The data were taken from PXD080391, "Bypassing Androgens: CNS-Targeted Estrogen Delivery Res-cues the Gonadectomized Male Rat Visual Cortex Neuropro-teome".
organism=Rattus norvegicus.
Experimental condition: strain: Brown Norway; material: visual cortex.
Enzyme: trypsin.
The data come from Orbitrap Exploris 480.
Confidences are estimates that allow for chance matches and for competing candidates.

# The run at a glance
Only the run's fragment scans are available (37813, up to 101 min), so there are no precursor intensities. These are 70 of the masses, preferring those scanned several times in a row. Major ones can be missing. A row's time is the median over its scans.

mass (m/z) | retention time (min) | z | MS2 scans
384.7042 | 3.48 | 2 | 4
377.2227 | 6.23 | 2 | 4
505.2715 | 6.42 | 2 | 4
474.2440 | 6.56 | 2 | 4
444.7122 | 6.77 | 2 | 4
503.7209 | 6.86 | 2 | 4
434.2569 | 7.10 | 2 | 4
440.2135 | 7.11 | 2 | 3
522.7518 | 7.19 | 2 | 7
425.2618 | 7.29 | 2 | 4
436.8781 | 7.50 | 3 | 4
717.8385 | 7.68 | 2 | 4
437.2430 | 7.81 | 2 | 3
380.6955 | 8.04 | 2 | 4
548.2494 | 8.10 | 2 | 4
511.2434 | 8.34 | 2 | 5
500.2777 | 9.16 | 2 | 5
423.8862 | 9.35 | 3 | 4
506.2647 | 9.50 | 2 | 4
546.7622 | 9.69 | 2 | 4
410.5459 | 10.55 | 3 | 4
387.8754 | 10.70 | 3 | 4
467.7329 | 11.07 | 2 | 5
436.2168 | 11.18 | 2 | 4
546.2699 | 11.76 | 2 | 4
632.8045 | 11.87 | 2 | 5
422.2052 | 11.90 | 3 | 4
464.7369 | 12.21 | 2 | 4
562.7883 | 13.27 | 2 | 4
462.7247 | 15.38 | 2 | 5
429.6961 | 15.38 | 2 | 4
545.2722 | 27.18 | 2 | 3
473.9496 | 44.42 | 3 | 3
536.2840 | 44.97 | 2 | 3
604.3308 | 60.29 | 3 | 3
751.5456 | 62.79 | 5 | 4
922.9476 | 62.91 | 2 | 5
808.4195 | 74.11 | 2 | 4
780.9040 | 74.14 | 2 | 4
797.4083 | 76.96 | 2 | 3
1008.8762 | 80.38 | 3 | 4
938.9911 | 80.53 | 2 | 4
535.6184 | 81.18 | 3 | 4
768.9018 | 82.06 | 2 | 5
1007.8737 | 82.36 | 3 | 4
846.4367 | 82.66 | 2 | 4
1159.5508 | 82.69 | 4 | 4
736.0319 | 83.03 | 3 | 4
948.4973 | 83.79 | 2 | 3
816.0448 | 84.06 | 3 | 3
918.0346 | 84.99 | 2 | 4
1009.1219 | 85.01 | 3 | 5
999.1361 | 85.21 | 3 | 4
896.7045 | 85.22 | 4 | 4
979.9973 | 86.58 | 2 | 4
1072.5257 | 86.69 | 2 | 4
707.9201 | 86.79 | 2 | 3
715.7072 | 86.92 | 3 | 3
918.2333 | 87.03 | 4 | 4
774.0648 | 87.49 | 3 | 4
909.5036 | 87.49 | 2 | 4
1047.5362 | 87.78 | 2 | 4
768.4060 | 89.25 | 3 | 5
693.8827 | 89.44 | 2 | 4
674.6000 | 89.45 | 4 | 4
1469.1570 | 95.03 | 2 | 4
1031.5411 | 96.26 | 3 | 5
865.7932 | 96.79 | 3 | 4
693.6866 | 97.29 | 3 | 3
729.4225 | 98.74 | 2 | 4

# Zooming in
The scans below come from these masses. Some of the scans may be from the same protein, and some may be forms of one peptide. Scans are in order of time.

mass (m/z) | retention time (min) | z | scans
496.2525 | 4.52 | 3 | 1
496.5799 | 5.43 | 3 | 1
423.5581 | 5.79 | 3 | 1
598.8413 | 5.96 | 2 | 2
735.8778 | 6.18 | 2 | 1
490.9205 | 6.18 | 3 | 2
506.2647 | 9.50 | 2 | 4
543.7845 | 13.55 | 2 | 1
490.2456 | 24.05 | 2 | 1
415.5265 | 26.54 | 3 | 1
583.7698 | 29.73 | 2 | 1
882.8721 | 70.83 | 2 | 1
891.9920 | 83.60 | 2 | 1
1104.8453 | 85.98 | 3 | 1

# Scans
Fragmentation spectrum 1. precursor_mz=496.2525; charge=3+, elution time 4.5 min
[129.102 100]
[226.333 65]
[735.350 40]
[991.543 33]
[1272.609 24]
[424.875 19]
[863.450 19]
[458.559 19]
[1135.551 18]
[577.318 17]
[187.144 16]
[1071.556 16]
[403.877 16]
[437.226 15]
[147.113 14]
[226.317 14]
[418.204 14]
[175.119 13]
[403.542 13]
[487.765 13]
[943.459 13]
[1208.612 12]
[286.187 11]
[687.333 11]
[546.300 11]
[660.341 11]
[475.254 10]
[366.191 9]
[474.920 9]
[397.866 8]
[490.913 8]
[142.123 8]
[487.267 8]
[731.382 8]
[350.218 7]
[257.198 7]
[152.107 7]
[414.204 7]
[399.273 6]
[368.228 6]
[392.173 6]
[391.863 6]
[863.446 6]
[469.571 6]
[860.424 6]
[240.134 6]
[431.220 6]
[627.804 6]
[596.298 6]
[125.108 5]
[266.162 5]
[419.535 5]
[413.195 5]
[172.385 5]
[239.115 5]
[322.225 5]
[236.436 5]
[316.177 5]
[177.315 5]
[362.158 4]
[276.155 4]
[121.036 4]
Peptide: LTHKM[Oxidation]EANKENR
Certainty: 99%
Other candidates: none
Labelled peaks:
| m/z | ion |
|---|---|
| 1272.609 | y(10)+ |
| 424.875 | y(10)+++ |
| 458.559 | y(11)+++ |
| 1135.551 | y(9)+ |
| 187.144 | a(2)+ |
| 1071.556 | y(9)-CH4SO+ |
| 418.204 | y(3)+ |
| 175.119 | y(1)+ |
| 943.459 | y(8)-CH4SO+ |
| 1208.612 | y(10)-CH4SO+ |
| 687.333 | y(11)++ |
| 546.300 | y(4)+ |
| 660.341 | y(5)+ |
| 475.254 | precursor-CH4SO+++ iso1 |
| 366.191 | y(6)++ |
| 474.920 | precursor-CH4SO+++ |
| 731.382 | y(6)+ |
| 414.204 | b(7)++ |
| 860.424 | y(7)+ |
| 627.804 | y(10)-H2O++ |

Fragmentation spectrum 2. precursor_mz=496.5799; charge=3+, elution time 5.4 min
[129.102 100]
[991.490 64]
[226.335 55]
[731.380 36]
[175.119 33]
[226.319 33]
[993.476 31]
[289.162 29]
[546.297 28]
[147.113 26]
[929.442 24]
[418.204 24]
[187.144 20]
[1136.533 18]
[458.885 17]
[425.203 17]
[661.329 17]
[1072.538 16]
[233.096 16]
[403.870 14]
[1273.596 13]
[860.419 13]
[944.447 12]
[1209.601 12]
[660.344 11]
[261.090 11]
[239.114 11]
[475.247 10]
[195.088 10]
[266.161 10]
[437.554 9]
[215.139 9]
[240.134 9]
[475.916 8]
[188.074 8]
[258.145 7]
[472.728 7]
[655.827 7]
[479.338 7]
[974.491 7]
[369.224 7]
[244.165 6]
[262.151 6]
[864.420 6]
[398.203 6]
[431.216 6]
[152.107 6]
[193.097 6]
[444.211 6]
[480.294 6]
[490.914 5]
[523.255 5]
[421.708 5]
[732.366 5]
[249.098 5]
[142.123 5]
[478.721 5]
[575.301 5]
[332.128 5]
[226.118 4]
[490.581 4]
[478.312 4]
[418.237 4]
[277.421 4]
Relative to scan 1, the neutral mass is about 0.98 Da heavier. Shared peaks include that scan's y(1)+, y(3)+ and y(4)+. Shifted by that mass, divided by the ion's charge: scan 1's y(5)+ to 661.329, y(6)+ to 732.366, y(9)+ to 1136.533, y(10)+ to 1273.596, y(10)+++ to 425.203.
Peptide: LTHKM[Oxidation]EAN[Deamidated]KENR
Certainty: 85%
Other candidates: none
Labelled peaks:
| m/z | ion |
|---|---|
| 175.119 | y(1)+ |
| 289.162 | y(2)+ |
| 546.297 | y(4)+ |
| 418.204 | y(3)+ |
| 187.144 | a(2)+ |
| 1136.533 | y(9)+ |
| 458.885 | y(11)+++ |
| 425.203 | y(10)+++ |
| 661.329 | y(5)+ |
| 1072.538 | y(9)-CH4SO+ |
| 1273.596 | y(10)+ |
| 944.447 | y(8)-CH4SO+ |
| 1209.601 | y(10)-CH4SO+ |
| 475.247 | precursor-CH4SO+++ |
| 215.139 | b(2)+ |
| 444.211 | EAN[Deamidated]K internal |
| 480.294 | b(4)+ |
| 490.914 | precursor-H2O+++ iso1 |
| 732.366 | y(6)+ |
| 490.581 | precursor-H2O+++ |

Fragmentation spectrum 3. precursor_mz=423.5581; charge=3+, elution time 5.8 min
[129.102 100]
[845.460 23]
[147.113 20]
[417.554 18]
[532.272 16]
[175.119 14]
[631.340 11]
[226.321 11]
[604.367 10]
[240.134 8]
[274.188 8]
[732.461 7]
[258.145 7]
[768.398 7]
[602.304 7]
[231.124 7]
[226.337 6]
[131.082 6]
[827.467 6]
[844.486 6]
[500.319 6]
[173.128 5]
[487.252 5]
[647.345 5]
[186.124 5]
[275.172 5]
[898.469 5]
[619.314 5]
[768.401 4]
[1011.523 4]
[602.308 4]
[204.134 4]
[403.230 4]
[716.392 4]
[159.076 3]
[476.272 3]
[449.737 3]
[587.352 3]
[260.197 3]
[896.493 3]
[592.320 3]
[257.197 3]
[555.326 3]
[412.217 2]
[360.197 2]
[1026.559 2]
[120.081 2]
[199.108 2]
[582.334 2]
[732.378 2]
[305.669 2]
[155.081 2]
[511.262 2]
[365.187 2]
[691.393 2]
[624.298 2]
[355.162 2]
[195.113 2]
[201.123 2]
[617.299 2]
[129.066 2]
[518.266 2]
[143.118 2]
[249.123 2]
Peptide: EKDKHVEEVR
Certainty: 99%
Other candidates: none
Labelled peaks:
| m/z | ion |
|---|---|
| 417.554 | precursor-H2O+++ |
| 532.272 | y(4)+ |
| 175.119 | y(1)+ |
| 631.340 | y(5)+ |
| 240.134 | b(2)-H2O+ |
| 274.188 | y(2)+ |
| 258.145 | b(2)+ |
| 768.401 | y(6)+ |
| 1011.523 | y(8)+ |
| 403.230 | y(3)+ |
| 896.493 | y(7)+ |
| 360.197 | b(6)-H2O++ |
| 355.162 | b(3)-H2O+ |

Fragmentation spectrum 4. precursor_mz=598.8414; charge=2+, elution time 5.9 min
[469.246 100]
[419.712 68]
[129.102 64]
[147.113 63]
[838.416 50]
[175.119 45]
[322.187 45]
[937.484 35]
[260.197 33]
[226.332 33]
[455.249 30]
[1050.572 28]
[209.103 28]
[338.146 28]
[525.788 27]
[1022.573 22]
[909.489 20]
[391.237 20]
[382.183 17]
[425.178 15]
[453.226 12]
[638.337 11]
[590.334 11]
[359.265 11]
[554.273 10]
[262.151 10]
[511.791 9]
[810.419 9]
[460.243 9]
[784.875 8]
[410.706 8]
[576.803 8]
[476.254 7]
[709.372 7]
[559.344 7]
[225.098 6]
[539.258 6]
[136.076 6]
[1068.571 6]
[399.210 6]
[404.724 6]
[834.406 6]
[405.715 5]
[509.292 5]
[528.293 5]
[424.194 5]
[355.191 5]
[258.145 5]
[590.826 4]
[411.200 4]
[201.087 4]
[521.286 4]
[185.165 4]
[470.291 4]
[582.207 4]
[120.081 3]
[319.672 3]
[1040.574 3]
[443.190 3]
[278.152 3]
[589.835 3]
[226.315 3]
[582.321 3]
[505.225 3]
Peptide: RKSHEAEVLK
Certainty: 99%
Other candidates: none
Labelled peaks:
| m/z | ion |
|---|---|
| 469.246 | b(8)++ |
| 419.712 | b(7)++ |
| 129.102 | y(1)-H2O+ |
| 147.113 | y(1)+ |
| 838.416 | b(7)+ |
| 937.484 | b(8)+ |
| 260.197 | y(2)+ |
| 1050.572 | b(9)+ |
| 338.146 | HEA internal |
| 525.788 | b(9)++ |
| 1022.573 | a(9)+ |
| 909.489 | a(8)+ |
| 425.178 | SHEA internal |
| 638.337 | b(5)+ |
| 590.334 | precursor-NH3++ |
| 359.265 | y(3)+ |
| 810.419 | a(7)+ |
| 460.243 | b(8)-H2O++ |
| 410.706 | b(7)-H2O++ |
| 709.372 | b(6)+ |
| 559.344 | y(5)+ |
| 225.098 | SH internal |
| 509.292 | b(4)+ |
| 355.191 | b(6)++ |
| 411.200 | b(7)-NH3++ |
| 201.087 | EA internal |
| 319.672 | b(5)++ |
| 1040.574 | y(9)+ |
| 589.835 | precursor-H2O++ |

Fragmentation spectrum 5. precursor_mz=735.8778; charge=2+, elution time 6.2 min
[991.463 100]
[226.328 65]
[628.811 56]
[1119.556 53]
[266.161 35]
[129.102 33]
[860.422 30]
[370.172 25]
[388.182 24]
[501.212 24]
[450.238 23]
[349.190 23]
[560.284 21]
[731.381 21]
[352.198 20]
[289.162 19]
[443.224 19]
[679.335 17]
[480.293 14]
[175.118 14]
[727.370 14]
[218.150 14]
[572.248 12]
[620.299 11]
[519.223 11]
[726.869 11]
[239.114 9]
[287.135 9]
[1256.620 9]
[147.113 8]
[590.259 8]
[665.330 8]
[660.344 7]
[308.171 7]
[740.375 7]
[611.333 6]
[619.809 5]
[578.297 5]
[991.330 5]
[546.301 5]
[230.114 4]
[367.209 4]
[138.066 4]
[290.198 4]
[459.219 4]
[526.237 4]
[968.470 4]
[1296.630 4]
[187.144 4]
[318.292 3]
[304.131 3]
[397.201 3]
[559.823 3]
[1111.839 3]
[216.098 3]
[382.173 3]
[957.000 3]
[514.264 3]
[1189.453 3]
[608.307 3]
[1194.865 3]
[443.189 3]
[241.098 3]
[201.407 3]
Relative to scan 1, the neutral mass is about 15.99 Da lighter. The peaks in common include scan 1's y(1)+, y(4)+, y(5)+, y(6)+ and y(7)+. Shifted by that mass, divided by the ion's charge: scan 1's y(9)+ to 1119.556, y(10)+ to 1256.620, y(11)++ to 679.335.
Peptide: LTHKMEANKENR
Certainty: 99%
Other candidates: none
Labelled peaks:
| m/z | ion |
|---|---|
| 991.463 | y(8)+ |
| 628.811 | y(10)++ |
| 1119.556 | y(9)+ |
| 266.161 | HK internal |
| 860.422 | y(7)+ |
| 560.284 | y(9)++ |
| 731.381 | y(6)+ |
| 352.198 | b(3)+ |
| 289.162 | y(2)+ |
| 443.224 | EANK internal |
| 679.335 | y(11)++ |
| 480.293 | b(4)+ |
| 175.118 | y(1)+ |
| 727.370 | precursor-NH3++ |
| 620.299 | y(10)-NH3++ |
| 726.869 | precursor-H2O++ |
| 239.114 | TH internal |
| 1256.620 | y(10)+ |
| 660.344 | y(5)+ |
| 740.375 | b(6)+ |
| 611.333 | b(5)+ |
| 619.809 | y(10)-H2O++ |
| 546.301 | y(4)+ |
| 367.209 | THK internal |
| 1296.630 | b(11)+ |
| 187.144 | a(2)+ |
| 397.201 | b(7)-H2O++ |

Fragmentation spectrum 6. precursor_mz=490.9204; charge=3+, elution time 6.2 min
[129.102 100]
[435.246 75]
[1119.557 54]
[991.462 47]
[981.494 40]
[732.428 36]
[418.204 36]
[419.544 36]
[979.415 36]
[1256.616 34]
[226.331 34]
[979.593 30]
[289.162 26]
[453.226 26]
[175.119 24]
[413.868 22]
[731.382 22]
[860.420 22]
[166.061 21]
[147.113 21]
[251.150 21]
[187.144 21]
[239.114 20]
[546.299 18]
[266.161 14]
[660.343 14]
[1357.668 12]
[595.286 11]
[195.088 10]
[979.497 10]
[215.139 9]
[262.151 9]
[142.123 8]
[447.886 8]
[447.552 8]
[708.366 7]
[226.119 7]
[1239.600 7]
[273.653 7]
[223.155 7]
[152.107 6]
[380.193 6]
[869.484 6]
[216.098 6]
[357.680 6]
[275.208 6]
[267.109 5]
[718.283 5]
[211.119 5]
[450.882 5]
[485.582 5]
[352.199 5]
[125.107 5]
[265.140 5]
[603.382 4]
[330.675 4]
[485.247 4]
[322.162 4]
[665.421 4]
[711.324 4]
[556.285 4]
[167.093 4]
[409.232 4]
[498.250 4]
Same neutral mass as scan 5, in a different charge state and at about the same time. The peaks in common include that scan's y(2)+, y(4)+, y(5)+, y(6)+, y(7)+, y(8)+, y(9)+ and y(10)+.
Peptide: LTHKMEANKENR
Certainty: 99%
Other candidates: none
Labelled peaks:
| m/z | ion |
|---|---|
| 1119.557 | y(9)+ |
| 991.462 | y(8)+ |
| 418.204 | y(3)+ |
| 419.544 | y(10)+++ |
| 1256.616 | y(10)+ |
| 289.162 | y(2)+ |
| 453.226 | y(11)+++ |
| 175.119 | y(1)+ |
| 731.382 | y(6)+ |
| 860.420 | y(7)+ |
| 187.144 | a(2)+ |
| 546.299 | y(4)+ |
| 660.343 | y(5)+ |
| 1357.668 | y(11)+ |
| 215.139 | b(2)+ |
| 1239.600 | y(10)-NH3+ |
| 273.653 | y(4)++ |
| 357.680 | y(6)-NH3++ |
| 485.582 | precursor-NH3+++ iso1 |
| 352.199 | b(3)+ |
| 265.140 | y(4)-NH3++ |
| 330.675 | y(5)++ |
| 485.247 | precursor-NH3+++ |
| 322.162 | y(5)-NH3++ |
| 498.250 | THKM internal |
Probably co-isolated: IHETNLKK/2 at m/z 491.79, with y(1)+ 147.113, b(2)+ 251.150, y(2)+ 275.208, b(3)+ 380.193, b(5)+ 595.286, y(5)+ 603.382, b(6)+ 708.366, y(6)+ 732.428, y(7)+ 869.484

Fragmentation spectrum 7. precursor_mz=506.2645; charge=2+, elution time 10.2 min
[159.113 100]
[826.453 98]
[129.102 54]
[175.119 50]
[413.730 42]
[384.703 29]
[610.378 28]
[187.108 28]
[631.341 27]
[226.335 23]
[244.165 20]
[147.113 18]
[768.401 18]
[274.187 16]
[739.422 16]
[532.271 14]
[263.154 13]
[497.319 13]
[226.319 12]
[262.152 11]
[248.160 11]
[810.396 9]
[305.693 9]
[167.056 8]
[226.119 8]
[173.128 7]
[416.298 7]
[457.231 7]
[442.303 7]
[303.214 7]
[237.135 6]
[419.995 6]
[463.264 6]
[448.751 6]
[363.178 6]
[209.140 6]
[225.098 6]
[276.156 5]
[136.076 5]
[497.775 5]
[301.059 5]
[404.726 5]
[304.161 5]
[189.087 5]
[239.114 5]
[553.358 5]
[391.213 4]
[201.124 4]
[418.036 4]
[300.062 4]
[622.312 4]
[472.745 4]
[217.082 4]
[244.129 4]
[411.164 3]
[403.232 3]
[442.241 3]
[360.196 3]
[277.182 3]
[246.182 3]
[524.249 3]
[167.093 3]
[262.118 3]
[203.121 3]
Compared with scan 3, this peptide measures about 257.14 Da lighter. The peaks in common include that scan's y(1)+, y(2)+, y(3)+, y(4)+, y(5)+ and y(6)+.
Peptide: DKHVEEVR
Certainty: 99%
Other candidates: none
Labelled peaks:
| m/z | ion |
|---|---|
| 175.119 | y(1)+ |
| 384.703 | y(6)++ |
| 631.341 | y(5)+ |
| 768.401 | y(6)+ |
| 274.187 | y(2)+ |
| 532.271 | y(4)+ |
| 226.119 | b(2)-H2O+ |
| 457.231 | VEEV internal |
| 448.751 | y(7)++ |
| 363.178 | b(3)-H2O+ |
| 244.129 | b(2)+ |
| 403.232 | y(3)+ |
Probably co-isolated: SVSEGHLKR/2 at m/z 506.78, with b(2)+ 187.108, y(2)+ 303.214, y(3)+ 416.298, y(4)+ 553.358, y(5)+ 610.378, y(6)+ 739.422, y(7)+ 826.453

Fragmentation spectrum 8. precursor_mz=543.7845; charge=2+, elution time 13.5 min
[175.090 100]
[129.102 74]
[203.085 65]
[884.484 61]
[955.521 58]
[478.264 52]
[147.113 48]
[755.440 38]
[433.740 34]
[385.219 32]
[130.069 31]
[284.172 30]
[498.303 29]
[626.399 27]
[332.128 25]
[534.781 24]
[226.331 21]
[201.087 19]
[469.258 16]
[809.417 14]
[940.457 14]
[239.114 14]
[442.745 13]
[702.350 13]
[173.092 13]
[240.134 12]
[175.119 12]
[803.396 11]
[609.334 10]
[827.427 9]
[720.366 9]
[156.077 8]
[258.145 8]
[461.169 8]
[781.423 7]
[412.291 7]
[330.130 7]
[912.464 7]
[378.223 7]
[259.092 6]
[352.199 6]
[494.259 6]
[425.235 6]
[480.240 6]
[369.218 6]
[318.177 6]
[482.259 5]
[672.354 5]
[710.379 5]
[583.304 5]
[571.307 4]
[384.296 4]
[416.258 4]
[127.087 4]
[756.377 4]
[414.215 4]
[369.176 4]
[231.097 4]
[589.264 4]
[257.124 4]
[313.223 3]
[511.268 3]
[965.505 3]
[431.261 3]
Peptide: MAEEKLTHK
Certainty: 99%
Other candidates: none
Labelled peaks:
| m/z | ion |
|---|---|
| 175.090 | a(2)+ |
| 129.102 | y(1)-H2O+ |
| 203.085 | b(2)+ |
| 884.484 | y(7)+ |
| 955.521 | y(8)+ |
| 478.264 | y(8)++ |
| 147.113 | y(1)+ |
| 755.440 | y(6)+ |
| 433.740 | y(7)-H2O++ |
| 385.219 | y(3)+ |
| 284.172 | y(2)+ |
| 498.303 | y(4)+ |
| 626.399 | y(5)+ |
| 332.128 | b(3)+ |
| 534.781 | precursor-H2O++ |
| 201.087 | AE internal |
| 469.258 | y(8)-H2O++ |
| 940.457 | b(8)+ |
| 239.114 | TH internal |
| 442.745 | y(7)++ |
| 702.350 | b(6)+ |
| 173.092 | AE-CO internal |
| 240.134 | EK-H2O internal |
| 803.396 | b(7)+ |
| 258.145 | EK internal |
| 461.169 | b(4)+ |
| 330.130 | AEE internal |
| 912.464 | a(8)+ |
| 378.223 | y(6)++ |
| 259.092 | EE internal |
| 352.199 | LTH internal |
| 369.218 | y(6)-H2O++ |
| 231.097 | EE-CO internal |
| 589.264 | b(5)+ |

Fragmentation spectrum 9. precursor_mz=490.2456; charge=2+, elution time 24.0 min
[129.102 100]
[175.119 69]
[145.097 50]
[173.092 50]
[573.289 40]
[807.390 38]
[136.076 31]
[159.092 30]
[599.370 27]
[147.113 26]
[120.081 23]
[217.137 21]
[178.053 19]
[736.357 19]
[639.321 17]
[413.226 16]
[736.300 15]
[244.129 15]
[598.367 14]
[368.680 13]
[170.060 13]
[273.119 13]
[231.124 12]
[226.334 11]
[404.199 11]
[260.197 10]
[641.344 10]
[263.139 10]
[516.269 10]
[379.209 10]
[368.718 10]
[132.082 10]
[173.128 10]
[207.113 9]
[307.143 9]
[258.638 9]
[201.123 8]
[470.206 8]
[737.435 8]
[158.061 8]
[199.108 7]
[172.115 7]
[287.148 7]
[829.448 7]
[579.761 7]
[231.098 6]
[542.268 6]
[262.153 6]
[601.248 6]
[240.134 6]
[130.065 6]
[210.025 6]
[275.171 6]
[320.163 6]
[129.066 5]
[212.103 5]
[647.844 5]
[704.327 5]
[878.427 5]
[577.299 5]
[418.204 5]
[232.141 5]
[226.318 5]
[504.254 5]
Peptide: TAAYGHFGR
Certainty: 90%
Other candidates: TAAM[Oxidation]SNLQK (confidence 5%)
The evidence is split between these peptides.
Labelled peaks, taking the likeliest candidate:
| m/z | ion |
|---|---|
| 175.119 | y(1)+ |
| 145.097 | a(2)+ |
| 173.092 | b(2)+ |
| 573.289 | y(5)+ |
| 807.390 | y(7)+ |
| 136.076 | imm(Y) |
| 120.081 | imm(F) |
| 736.357 | y(6)+ |
| 244.129 | b(3)+ |
| 368.680 | y(6)++ |
| 404.199 | y(7)++ |
| 516.269 | y(4)+ |
| 379.209 | y(3)+ |
| 258.638 | y(4)++ |
| 287.148 | y(5)++ |
| 878.427 | y(8)+ |
| 232.141 | y(2)+ |
Probably co-isolated: WKRPFNPEHTR/3 at m/z 489.92, with y(3)+ 413.226, y(4)+ 542.268, y(5)+ 639.321, b(6)+ 829.448

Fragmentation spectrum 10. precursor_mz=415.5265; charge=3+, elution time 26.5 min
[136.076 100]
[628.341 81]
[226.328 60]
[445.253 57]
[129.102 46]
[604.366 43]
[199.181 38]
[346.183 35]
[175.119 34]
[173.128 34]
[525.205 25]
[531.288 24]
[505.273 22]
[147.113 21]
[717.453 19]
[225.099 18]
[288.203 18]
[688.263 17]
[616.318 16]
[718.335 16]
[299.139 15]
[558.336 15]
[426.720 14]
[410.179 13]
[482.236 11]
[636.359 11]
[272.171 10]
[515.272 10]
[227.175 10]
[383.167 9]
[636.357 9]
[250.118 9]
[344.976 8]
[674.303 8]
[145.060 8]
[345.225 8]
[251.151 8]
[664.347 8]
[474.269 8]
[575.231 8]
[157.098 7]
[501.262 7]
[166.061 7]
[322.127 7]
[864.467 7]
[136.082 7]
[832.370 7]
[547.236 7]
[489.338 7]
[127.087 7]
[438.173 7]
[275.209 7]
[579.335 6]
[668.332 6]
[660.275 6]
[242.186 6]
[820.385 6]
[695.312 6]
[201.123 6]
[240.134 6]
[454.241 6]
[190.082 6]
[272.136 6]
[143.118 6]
Peptide: NYDSEGPHGLR
Certainty: 99%
Other candidates: none
Labelled peaks:
| m/z | ion |
|---|---|
| 136.076 | imm(Y) |
| 175.119 | y(1)+ |
| 288.203 | y(2)+ |
| 426.720 | y(8)++ |
| 636.357 | y(6)+ |
| 250.118 | a(2)+ |
| 345.225 | y(3)+ |
| 579.335 | y(5)+ |
Probably co-isolated: SHGQDYLVGNR/3 at m/z 415.87, with b(2)+ 225.099, y(3)+ 346.183, b(4)+ 410.179, y(4)+ 445.253, b(5)+ 525.205, y(5)+ 558.336, b(6)+ 688.263

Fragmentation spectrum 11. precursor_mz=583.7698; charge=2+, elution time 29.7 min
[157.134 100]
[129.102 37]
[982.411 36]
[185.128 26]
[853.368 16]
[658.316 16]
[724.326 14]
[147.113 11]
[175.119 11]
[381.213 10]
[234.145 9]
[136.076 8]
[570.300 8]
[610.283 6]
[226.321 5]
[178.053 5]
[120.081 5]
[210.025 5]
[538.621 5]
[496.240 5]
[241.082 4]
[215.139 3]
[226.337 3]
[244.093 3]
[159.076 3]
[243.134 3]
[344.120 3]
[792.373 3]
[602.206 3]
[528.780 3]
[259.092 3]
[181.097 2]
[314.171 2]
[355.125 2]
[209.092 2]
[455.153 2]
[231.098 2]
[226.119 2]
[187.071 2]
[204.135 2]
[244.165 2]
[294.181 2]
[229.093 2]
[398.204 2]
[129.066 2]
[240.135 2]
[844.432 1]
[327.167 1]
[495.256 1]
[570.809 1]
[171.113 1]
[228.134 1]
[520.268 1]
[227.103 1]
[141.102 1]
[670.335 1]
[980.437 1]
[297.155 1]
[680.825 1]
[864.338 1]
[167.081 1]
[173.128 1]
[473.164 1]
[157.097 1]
Peptide: AIEENNN[Deamidated]FSK
Certainty: 50%
Other candidates: AIEENN[Deamidated]NFSK (confidence 25%); ALEENNN[Deamidated]FSK (confidence 20%)
Labelled peaks, taking the likeliest candidate:
| m/z | ion |
|---|---|
| 157.134 | a(2)+ |
| 129.102 | y(1)-H2O+ |
| 982.411 | y(8)+ |
| 185.128 | b(2)+ |
| 853.368 | y(7)+ |
| 724.326 | y(6)+ |
| 147.113 | y(1)+ |
| 381.213 | y(3)+ |
| 234.145 | y(2)+ |
| 610.283 | y(5)+ |
| 120.081 | imm(F) |
| 496.240 | y(4)+ |
| 241.082 | EE-H2O internal |
| 215.139 | IE-CO internal |
| 244.093 | EN internal |
| 243.134 | IE internal |
| 344.120 | NNN[Deamidated] internal |
| 259.092 | EE internal |
| 314.171 | b(3)+ |
| 231.098 | EE-CO internal |
| 229.093 | NN internal |
| 473.164 | ENNN[Deamidated] internal |

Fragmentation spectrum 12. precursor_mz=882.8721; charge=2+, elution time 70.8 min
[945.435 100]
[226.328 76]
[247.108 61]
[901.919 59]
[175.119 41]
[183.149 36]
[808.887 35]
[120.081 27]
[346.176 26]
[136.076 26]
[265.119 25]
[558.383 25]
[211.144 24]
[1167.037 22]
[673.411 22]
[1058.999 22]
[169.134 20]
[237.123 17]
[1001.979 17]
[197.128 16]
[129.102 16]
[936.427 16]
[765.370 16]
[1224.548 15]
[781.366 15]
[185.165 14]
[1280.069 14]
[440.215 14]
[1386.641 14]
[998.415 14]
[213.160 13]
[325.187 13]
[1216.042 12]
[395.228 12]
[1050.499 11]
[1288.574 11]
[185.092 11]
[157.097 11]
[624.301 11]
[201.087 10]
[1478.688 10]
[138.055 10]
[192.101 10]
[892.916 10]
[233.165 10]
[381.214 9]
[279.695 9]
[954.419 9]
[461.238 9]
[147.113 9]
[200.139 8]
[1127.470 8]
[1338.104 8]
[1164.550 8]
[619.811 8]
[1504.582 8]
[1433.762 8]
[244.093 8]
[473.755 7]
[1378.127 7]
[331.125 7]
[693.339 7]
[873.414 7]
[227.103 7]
Peptide: FLDDFEGC[Carbamidomethyl]PSMYQR
Certainty: 90%
Other candidates: none
Labelled peaks:
| m/z | ion |
|---|---|
| 175.119 | y(1)+ |
| 120.081 | imm(F) |
| 136.076 | imm(Y) |
| 781.366 | y(6)+ |
| 998.415 | y(8)+ |
| 233.165 | a(2)+ |
| 1127.470 | y(9)+ |
| 1504.582 | y(12)+ |

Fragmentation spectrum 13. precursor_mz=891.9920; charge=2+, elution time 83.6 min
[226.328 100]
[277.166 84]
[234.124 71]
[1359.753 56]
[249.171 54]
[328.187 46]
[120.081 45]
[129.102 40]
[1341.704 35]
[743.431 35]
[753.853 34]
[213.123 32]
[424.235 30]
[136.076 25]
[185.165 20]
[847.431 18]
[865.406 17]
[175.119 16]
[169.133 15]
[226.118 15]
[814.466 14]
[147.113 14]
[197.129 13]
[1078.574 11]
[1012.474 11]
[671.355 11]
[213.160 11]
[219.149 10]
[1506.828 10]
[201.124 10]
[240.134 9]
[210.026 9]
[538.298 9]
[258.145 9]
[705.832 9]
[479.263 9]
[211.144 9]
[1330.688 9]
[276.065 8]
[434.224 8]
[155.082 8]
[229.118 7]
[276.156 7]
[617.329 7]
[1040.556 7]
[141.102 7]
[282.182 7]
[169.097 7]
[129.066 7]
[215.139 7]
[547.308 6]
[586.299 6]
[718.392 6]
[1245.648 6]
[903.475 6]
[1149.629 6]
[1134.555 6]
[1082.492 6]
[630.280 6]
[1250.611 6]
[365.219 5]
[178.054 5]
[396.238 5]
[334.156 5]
Peptide: none found

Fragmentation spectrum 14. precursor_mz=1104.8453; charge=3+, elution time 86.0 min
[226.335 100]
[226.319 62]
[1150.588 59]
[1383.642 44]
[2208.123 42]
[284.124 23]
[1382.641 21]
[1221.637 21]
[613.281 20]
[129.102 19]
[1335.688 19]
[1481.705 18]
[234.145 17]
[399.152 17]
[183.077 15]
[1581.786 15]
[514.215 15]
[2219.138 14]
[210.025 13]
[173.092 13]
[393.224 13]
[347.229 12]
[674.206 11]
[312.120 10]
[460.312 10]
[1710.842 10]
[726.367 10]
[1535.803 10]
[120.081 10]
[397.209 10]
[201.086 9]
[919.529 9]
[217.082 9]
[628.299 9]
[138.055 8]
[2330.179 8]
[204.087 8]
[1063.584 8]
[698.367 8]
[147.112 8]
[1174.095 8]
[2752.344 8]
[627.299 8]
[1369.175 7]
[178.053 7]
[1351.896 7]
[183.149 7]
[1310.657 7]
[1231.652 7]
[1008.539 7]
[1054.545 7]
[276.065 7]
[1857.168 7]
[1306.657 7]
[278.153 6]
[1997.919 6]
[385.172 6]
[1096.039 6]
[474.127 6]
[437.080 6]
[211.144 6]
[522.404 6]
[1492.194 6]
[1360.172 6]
Peptide: no confident match

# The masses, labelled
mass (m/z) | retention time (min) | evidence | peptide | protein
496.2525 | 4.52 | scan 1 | LTHKM[Oxidation]EANKENR | Stmn1
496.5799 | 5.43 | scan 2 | LTHKM[Oxidation]EAN[Deamidated]KENR | Stmn1
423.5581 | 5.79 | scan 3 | EKDKHVEEVR | Stmn1
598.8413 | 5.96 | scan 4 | RKSHEAEVLK | Stmn1
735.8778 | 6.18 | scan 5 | LTHKMEANKENR | Stmn1
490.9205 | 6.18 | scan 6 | LTHKMEANKENR | Stmn1
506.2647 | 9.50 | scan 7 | DKHVEEVR | Stmn1
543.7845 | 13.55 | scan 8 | MAEEKLTHK | Stmn1
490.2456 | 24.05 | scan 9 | TAAYGHFGR | Mat2a
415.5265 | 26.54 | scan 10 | NYDSEGPHGLR | Ggact
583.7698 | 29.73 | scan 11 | AIEENNN[Deamidated]FSK (site uncertain) | Stmn1 (or a close relative)
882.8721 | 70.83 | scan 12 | FLDDFEGC[Carbamidomethyl]PSMYQR | Ggact
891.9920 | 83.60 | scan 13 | no label | -
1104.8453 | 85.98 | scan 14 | no label | -

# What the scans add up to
- Scans 1, 2, 3, 4, 5, 6, 7, 8 and 11: 6 peptides of Stathmin (Stmn1, P13668). These scans cover residues 61-70, 86-112 and 125-134 of its 149 residues. 1 of the peptides could also come from a close relative.
- Scans 10 and 12: 2 peptides of Gamma-glutamylaminecyclotransferase (Ggact, Q4KM86). These scans cover residues 77-90 and 132-142 of its 149 residues.